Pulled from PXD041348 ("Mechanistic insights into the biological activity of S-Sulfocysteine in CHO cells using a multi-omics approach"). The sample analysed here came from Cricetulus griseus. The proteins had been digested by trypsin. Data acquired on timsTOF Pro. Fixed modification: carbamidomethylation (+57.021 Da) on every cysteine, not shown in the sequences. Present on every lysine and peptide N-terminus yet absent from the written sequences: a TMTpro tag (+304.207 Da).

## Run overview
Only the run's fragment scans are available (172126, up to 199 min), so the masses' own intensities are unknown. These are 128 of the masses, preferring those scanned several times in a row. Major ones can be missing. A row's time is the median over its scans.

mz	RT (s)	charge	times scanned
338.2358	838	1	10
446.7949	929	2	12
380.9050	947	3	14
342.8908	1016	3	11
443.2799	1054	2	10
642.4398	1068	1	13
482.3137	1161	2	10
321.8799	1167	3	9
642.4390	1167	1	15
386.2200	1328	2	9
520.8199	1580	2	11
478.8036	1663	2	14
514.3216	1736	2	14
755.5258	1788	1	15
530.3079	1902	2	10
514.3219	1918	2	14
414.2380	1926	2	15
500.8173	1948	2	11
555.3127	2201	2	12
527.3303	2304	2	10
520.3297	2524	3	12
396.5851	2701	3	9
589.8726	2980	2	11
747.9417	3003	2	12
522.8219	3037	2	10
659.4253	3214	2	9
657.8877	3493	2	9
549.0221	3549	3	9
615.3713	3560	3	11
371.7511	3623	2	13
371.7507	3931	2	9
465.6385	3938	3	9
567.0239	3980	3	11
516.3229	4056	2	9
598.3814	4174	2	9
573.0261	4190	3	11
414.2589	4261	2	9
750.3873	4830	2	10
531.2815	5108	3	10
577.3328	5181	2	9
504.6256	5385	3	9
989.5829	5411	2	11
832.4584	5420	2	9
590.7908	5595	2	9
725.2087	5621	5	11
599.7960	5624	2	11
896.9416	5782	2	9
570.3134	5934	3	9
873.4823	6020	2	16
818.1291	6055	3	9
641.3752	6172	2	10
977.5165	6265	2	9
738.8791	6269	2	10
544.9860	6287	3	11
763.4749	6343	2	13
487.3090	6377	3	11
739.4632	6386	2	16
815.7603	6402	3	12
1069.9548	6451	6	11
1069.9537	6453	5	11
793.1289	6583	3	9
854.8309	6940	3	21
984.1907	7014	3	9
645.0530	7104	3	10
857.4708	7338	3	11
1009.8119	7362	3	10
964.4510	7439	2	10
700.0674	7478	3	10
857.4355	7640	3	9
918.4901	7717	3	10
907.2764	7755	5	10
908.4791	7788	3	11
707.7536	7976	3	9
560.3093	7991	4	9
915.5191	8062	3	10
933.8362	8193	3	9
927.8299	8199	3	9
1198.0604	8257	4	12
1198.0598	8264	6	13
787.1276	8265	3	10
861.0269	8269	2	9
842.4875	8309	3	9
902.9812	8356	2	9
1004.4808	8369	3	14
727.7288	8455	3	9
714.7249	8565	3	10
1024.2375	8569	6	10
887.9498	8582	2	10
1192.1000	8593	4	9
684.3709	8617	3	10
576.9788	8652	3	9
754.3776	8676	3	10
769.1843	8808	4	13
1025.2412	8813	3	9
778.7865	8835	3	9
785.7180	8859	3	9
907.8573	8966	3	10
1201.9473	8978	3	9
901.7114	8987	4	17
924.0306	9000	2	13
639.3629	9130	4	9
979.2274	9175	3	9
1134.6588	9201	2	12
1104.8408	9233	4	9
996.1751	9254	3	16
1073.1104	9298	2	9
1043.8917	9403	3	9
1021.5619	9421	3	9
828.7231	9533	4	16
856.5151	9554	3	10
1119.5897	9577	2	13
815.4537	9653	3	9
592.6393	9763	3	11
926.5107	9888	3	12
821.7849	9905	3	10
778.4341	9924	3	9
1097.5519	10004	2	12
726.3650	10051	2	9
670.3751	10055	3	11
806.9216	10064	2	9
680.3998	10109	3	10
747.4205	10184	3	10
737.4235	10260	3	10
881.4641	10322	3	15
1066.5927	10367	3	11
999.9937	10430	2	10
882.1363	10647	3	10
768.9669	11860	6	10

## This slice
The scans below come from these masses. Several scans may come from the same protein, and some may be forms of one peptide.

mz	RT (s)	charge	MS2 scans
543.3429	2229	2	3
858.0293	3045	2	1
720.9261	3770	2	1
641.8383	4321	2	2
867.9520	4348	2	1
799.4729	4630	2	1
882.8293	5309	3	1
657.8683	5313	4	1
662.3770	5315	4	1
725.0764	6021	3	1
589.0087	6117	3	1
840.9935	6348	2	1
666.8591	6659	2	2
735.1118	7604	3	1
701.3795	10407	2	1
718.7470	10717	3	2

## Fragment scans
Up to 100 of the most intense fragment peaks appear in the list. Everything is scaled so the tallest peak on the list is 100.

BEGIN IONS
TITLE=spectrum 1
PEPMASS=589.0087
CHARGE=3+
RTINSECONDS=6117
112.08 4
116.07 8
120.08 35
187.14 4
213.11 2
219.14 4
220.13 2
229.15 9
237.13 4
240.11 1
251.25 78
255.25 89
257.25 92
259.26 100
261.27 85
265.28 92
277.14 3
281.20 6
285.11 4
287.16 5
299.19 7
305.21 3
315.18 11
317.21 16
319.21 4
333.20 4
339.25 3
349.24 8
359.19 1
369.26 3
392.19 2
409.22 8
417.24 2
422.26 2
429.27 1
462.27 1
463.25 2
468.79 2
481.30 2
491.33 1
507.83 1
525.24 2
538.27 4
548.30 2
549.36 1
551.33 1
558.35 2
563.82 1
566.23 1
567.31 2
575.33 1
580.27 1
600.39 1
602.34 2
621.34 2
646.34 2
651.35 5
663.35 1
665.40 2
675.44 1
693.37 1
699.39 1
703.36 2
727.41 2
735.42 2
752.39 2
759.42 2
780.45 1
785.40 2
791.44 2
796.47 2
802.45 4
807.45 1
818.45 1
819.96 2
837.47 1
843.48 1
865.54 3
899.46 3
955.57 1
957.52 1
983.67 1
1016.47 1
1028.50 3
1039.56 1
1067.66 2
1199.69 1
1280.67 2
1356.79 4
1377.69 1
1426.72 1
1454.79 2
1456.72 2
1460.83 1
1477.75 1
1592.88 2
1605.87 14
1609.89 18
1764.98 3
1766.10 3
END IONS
Fragment annotation:
- 409.22: y3 +FSR
- 538.27: y4 +E
- 651.35: y5 +L
- 752.39: y6 +T
- 899.46: y7 +F
- 1028.50: y8 +E
- 369.26: b1^2 +K
- 1356.79: b6
- 392.19: y3-17
- 120.08: imm F
- 305.21: intact tag
ID: KEFTLEFSR
Confidence: high

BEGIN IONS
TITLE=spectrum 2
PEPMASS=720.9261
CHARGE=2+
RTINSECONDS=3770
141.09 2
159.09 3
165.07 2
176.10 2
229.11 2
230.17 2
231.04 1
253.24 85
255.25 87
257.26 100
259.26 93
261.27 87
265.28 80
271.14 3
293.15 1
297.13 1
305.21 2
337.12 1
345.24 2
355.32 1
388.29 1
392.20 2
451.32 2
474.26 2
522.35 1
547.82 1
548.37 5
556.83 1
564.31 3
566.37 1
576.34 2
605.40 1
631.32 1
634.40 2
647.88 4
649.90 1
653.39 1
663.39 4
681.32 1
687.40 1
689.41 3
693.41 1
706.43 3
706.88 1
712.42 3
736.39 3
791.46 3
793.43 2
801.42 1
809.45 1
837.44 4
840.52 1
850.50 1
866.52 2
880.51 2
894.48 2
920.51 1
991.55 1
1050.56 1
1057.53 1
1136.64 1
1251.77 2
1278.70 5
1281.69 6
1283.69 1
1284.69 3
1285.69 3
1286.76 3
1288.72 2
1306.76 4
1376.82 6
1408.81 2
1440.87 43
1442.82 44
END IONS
Fragment annotation: no ion series assigned
ID: unassigned

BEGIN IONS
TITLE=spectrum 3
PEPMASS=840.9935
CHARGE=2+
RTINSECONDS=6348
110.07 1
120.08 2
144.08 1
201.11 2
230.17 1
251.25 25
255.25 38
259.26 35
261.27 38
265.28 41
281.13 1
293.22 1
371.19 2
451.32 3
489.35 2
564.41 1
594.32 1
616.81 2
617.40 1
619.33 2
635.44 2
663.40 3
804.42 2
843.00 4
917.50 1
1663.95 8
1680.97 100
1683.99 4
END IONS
Fragment annotation:
- 451.32: y1 +K
- 635.44: y3 +AL
- 619.33: b3 +NAE
- 804.42: b5 +NA
- 917.50: b6 +I
- 1680.97: precursor
ID: NAENAIEALK
Confidence: high

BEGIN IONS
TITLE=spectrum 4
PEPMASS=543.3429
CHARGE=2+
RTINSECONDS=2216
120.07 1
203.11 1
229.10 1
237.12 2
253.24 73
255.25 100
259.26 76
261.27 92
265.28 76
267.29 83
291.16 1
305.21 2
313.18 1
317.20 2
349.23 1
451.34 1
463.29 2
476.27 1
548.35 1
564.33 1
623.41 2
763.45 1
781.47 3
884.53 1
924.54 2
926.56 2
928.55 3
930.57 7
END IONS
Fragment annotation: no ion series assigned
ID: unassigned

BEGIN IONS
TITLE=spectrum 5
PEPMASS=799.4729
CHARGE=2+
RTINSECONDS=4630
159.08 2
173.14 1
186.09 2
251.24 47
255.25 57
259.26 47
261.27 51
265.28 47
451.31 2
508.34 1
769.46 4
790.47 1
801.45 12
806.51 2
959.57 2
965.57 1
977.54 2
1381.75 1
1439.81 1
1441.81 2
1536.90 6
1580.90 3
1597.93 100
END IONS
Fragment annotation:
- 451.31: y1 +K
- 508.34: y2 +G
- 965.57: y6
- 790.47: precursor-18^2
- 1597.93: precursor
ID: ATGVNTEIGK
Confidence: moderate

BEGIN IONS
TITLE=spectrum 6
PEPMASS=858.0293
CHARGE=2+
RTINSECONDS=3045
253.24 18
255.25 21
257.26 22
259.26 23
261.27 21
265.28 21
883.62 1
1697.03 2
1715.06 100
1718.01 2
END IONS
Fragment annotation:
- 883.62: y2 +KK
- 1715.06: precursor
ID: AVNQDKK
Confidence: low

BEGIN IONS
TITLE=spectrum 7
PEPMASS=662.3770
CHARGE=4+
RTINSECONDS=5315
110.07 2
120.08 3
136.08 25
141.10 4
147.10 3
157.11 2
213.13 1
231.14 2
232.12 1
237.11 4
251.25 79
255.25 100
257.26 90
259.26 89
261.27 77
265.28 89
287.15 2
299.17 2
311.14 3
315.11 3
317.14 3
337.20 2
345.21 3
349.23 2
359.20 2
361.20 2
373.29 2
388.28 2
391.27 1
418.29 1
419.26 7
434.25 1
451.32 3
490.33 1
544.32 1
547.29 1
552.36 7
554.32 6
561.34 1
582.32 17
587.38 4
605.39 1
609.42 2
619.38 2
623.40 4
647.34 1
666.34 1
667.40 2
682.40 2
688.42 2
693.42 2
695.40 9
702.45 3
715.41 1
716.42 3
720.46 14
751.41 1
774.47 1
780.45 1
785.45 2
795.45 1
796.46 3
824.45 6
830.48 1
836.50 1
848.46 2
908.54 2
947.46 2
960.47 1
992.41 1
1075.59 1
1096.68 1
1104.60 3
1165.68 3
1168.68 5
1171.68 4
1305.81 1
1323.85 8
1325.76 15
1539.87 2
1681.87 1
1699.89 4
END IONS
Fragment annotation:
- 451.32: y1 +K
- 552.36: y2 +T
- 623.40: y3 +A
- 720.46: y4 +P
- 419.26: b1 +N
- 582.32: b2 +Y
- 695.40: b3 +L
- 824.45: b4 +E
- 1539.87: b8
- 1699.89: b9 +C
- 605.39: y3-18
- 702.45: y4-18
- 1681.87: b9-18
- 554.32: a2
- 136.08: imm Y
ID: NYLEPGKECVQPATK
Confidence: high

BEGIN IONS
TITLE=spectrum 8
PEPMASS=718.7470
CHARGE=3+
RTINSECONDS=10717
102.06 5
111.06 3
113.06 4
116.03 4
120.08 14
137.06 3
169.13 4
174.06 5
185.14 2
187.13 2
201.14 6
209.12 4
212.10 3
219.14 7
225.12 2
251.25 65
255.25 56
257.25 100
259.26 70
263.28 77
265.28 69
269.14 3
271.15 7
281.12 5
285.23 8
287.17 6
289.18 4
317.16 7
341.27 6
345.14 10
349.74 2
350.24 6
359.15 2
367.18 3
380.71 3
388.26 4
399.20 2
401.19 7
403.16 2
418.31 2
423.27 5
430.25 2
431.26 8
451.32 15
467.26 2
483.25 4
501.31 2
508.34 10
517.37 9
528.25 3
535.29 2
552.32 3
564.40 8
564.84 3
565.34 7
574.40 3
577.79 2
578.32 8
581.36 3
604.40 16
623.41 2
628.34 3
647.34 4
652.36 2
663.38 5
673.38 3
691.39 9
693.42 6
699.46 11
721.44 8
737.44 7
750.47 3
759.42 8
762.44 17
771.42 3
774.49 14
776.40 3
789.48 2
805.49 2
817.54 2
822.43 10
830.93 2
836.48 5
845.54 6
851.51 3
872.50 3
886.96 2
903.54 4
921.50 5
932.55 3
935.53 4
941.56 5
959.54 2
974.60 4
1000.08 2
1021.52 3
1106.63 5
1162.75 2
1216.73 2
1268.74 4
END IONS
Fragment annotation:
- 451.32: y1 +K
- 508.34: y2 +G
- 750.47: y4 +EI
- 851.51: y5 +T
- 663.38: b4
- 762.44: b5 +V
- 932.55: b7 +VA
- 604.40: y3-17
- 552.32: y8-18^2
ID: AMGVVVATGVNTEIGK
Confidence: high

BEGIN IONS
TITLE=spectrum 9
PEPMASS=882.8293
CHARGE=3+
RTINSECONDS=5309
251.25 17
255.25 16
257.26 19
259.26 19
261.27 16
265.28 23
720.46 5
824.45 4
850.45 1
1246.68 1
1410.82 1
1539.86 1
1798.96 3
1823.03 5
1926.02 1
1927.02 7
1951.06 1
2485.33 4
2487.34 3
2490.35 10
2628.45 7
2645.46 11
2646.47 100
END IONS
The same neutral mass as scan 7, at another charge and at about the same time. Shared peaks include that scan's b4, b8 and y4.
Fragment annotation:
- 720.46: y4
- 1823.03: y11
- 824.45: b4
- 1410.82: b7 +PGK
- 1539.86: b8 +E
- 850.45: b9^2 +C
- 1798.96: b10 +V
- 1927.02: b11 +Q
- 2646.47: precursor
ID: NYLEPGKECVQPATK
Confidence: high

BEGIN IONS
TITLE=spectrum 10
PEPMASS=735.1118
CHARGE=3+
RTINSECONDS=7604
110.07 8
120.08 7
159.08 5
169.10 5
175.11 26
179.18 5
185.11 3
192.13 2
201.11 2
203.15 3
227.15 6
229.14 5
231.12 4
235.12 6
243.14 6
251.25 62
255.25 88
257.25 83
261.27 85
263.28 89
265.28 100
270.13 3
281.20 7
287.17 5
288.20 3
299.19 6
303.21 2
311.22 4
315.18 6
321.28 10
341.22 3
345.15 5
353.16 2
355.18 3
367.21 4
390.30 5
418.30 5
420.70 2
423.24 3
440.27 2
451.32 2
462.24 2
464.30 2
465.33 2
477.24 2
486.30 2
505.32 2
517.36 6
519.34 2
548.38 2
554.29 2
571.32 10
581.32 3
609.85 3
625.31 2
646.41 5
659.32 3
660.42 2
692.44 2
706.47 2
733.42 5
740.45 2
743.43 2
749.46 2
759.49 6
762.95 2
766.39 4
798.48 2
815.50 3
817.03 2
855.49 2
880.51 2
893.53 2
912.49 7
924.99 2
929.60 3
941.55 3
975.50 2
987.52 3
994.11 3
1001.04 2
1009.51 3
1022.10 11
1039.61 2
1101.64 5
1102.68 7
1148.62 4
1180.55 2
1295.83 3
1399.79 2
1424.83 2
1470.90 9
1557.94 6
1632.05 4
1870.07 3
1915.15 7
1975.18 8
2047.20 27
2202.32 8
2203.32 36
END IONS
Fragment annotation:
- 288.20: y2 +IR
- 571.32: y5 +PAD
- 1102.68: y7 +KV
- 1557.94: y12
- 893.53: y14^2 +VE
- 418.30: b1 +I
- 517.36: b2 +V
- 646.41: b3 +E
- 759.49: b4 +I
- 929.60: b6 +AV
- 1101.64: b8 +GD
- 554.29: y5-17
- 390.30: a1
- 2203.32: precursor
ID: IVEIAVGDKVPADIR
Confidence: low

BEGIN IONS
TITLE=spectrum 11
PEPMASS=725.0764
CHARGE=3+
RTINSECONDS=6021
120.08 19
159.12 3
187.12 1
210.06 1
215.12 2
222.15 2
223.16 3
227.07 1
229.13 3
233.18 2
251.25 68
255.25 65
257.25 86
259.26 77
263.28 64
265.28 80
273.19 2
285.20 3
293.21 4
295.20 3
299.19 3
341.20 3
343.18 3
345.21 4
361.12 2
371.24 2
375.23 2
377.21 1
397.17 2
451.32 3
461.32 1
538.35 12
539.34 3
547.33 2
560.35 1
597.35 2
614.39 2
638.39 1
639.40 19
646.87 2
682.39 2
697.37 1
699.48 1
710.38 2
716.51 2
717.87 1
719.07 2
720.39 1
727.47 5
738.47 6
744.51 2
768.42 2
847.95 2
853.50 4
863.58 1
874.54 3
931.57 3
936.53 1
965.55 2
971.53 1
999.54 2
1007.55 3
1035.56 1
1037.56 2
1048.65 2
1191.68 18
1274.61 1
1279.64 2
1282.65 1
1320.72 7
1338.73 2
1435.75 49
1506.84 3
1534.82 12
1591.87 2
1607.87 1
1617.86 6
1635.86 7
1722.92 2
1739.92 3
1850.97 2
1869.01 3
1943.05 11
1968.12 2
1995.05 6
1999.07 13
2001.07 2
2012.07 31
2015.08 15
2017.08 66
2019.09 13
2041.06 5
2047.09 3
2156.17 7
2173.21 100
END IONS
Fragment annotation:
- 451.32: y1 +K
- 538.35: y2 +S
- 639.40: y3 +T
- 738.47: y4 +V
- 853.50: y5 +D
- 1282.65: y9
- 461.32: b1 +R
- 744.51: b4 +IGI
- 1191.68: b8
- 1320.72: b9 +E
- 1435.75: b10 +D
- 1534.82: b11 +V
- 1635.86: b12 +T
- 847.95: y13-18^2
- 614.39: b3-17
- 727.47: b4-17
- 874.54: b5-17
- 931.57: b6-17
- 1617.86: b12-18
- 716.51: a4
- 1607.87: a12
- 719.07: precursor-18^3
- 2173.21: precursor
- 120.08: imm F
ID: RIGIFGQDEDVTSK
Confidence: very high

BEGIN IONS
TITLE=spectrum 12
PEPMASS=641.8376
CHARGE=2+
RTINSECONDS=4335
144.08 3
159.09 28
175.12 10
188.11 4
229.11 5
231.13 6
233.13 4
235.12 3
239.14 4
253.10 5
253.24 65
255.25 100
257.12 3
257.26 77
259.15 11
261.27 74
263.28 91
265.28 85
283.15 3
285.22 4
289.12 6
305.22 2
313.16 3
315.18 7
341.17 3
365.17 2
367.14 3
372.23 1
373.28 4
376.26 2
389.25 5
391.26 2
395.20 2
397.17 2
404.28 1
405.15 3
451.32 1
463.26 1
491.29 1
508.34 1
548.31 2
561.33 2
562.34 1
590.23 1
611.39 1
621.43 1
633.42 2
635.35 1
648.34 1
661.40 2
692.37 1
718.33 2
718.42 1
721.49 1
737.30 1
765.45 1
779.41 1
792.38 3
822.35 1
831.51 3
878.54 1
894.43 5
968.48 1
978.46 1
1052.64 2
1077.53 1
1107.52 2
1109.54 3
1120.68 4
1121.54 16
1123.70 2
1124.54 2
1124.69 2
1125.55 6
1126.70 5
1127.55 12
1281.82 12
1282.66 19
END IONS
Fragment annotation:
- 175.12: y1 +R
- 389.25: y3 +TL
- 648.34: y6 +GSD
- 792.38: y8 +GS
- 491.29: b1 +W
- 548.31: b2 +G
- 635.35: b3 +S
- 692.37: b4 +G
- 779.41: b5 +S
- 894.43: b6 +D
- 372.23: y3-17
- 718.33: y7-17
- 159.09: imm W
- 305.22: intact tag
ID: WGSGSDTLR
Confidence: moderate

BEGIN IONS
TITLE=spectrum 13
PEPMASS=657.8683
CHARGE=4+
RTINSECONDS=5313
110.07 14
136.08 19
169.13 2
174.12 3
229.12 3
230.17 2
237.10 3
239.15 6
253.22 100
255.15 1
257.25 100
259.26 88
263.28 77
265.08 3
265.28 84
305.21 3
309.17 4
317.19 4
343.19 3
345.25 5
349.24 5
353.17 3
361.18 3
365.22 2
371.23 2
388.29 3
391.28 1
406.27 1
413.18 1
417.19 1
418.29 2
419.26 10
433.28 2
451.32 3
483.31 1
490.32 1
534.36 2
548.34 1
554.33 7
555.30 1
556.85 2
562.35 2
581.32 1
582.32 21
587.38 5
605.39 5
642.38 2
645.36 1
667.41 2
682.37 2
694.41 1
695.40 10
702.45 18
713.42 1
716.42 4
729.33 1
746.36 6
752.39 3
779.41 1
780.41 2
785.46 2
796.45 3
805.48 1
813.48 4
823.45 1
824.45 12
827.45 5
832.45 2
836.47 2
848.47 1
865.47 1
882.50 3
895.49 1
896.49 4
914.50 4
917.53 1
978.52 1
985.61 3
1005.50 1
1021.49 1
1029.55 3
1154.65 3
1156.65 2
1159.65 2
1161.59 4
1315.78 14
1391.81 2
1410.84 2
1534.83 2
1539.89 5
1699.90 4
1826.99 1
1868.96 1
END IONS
Relative to scan 9, this peptide measures about 18.02 Da lighter. The peaks in common include scan 9's b4, b7 and b8. Moved by the same mass: scan 9's y4 to 702.45.
Fragment annotation:
- 451.32: y1 +K
- 534.36: y2 +T[-18.0106]
- 605.39: y3 +A
- 702.45: y4 +P
- 645.36: y12^3
- 419.26: b1 +N
- 582.32: b2 +Y
- 695.40: b3 +L
- 824.45: b4 +E
- 978.52: b6 +PG
- 1410.84: b7 +K
- 1539.89: b8 +E
- 1699.90: b9 +C
- 587.38: y3-18
- 813.48: y5-17
- 554.33: a2
- 667.41: a3
- 796.45: a4
- 136.08: imm Y
- 305.21: intact tag
ID: NYLEPGKECVQPAT[-18.0106]K
Confidence: high

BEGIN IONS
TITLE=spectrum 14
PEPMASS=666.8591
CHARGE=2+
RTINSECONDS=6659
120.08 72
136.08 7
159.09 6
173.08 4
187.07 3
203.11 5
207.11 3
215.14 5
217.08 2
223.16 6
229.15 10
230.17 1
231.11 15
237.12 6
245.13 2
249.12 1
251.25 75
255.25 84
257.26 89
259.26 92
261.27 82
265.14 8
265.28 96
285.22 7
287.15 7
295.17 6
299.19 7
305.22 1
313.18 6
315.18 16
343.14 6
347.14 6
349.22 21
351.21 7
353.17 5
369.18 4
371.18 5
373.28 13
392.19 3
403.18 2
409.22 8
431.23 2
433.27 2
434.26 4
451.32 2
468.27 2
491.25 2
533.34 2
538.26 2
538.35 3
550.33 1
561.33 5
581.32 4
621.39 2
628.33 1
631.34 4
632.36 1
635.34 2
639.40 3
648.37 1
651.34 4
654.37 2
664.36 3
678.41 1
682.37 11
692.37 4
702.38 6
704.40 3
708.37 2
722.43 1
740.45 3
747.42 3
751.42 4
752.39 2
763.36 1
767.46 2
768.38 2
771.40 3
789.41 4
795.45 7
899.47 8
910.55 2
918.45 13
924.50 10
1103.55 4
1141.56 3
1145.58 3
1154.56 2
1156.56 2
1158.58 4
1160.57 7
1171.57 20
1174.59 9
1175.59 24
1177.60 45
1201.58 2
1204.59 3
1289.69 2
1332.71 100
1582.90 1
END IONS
Against scan 1, the neutral mass is about 432.30 Da lighter. Recurring here: that scan's y3, y4, y5, y6 and y7. Moved by the same mass: that scan's b6 to 924.50 (b5 here).
Fragment annotation:
- 409.22: y3 +FSR
- 538.26: y4 +E
- 651.34: y5 +L
- 752.39: y6 +T
- 899.47: y7 +F
- 434.26: b1 +E
- 581.32: b2 +F
- 682.37: b3 +T
- 795.45: b4 +L
- 924.50: b5 +E
- 245.13: y2-17
- 392.19: y3-17
- 664.36: b3-18
- 654.37: a3
- 767.46: a4
- 1332.71: precursor
- 120.08: imm F
- 305.22: intact tag
ID: EFTLEFSR
Confidence: high

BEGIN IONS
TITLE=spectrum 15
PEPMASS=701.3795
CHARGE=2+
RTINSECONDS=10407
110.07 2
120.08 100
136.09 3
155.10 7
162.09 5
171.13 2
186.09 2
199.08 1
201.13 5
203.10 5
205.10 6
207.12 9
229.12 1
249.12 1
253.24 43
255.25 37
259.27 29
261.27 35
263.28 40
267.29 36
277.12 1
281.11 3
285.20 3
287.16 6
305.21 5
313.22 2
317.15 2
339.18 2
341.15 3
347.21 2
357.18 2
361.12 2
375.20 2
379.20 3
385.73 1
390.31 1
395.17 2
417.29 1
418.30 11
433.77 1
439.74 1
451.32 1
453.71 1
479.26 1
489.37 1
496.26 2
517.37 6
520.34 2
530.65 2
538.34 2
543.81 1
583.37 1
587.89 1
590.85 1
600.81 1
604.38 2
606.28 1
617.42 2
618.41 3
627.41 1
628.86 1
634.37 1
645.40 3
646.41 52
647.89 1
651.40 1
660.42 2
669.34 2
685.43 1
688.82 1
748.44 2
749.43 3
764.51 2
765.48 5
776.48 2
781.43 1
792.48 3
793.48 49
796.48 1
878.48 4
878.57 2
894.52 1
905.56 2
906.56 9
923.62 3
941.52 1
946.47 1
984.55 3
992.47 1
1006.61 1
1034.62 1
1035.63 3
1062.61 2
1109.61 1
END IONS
Fragment annotation:
- 281.11: y2 +FD
- 418.30: b1 +I
- 517.37: b2 +V
- 646.41: b3 +E
- 793.48: b4 +F
- 906.56: b5 +L
- 1034.62: b6 +Q
- 390.31: a1
- 618.41: a3
- 765.48: a4
- 878.57: a5
- 120.08: imm F
- 305.21: intact tag
ID: IVEFLQSFD
Confidence: high

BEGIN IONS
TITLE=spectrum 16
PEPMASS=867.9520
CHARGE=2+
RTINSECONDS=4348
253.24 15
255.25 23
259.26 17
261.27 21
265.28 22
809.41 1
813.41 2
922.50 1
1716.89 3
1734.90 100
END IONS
Fragment annotation:
- 813.41: y4
- 809.41: b5
- 922.50: b6 +I
- 1734.90: precursor
ID: GCTSVICSDK
Confidence: low

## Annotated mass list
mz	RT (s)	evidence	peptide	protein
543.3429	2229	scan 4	unknown	-
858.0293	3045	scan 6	AVNQDKK (uncertain)	Atp2a2, if the peptide is right
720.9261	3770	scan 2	unknown	-
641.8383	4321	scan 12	WGSGSDTLR (uncertain)	Atp2a2, if the peptide is right
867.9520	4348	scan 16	GCTSVICSDK (uncertain)	Atp2a2, if the peptide is right
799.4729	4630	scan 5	ATGVNTEIGK (uncertain)	Atp2a2, if the peptide is right
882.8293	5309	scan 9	NYLEPGKECVQPATK	Atp2a2
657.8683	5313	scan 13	NYLEPGKECVQPAT[-18.0106]K	Atp2a2
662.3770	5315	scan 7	NYLEPGKECVQPATK	Atp2a2
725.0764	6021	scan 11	RIGIFGQDEDVTSK	Atp2a2
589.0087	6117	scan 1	KEFTLEFSR	Atp2a2
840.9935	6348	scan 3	NAENAIEALK	Atp2a2
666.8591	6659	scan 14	EFTLEFSR	Atp2a2
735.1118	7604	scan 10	IVEIAVGDKVPADIR (uncertain)	Atp2a2, if the peptide is right
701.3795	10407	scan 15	IVEFLQSFD	Atp2a2
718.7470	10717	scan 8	AMGVVVATGVNTEIGK	Atp2a2

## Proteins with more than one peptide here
- Scans 1, 3, 7, 8, 9, 11, 13, 14 and 15: 7 peptides of Calcium-transporting ATPase (Atp2a2, A0A8C2LKN4). These scans cover residues 111-120, 219-234, 481-489, 637-650, 686-694 and 989-1003 of its 1042 residues. Scans 5, 6, 10, 12 and 16 may belong here too.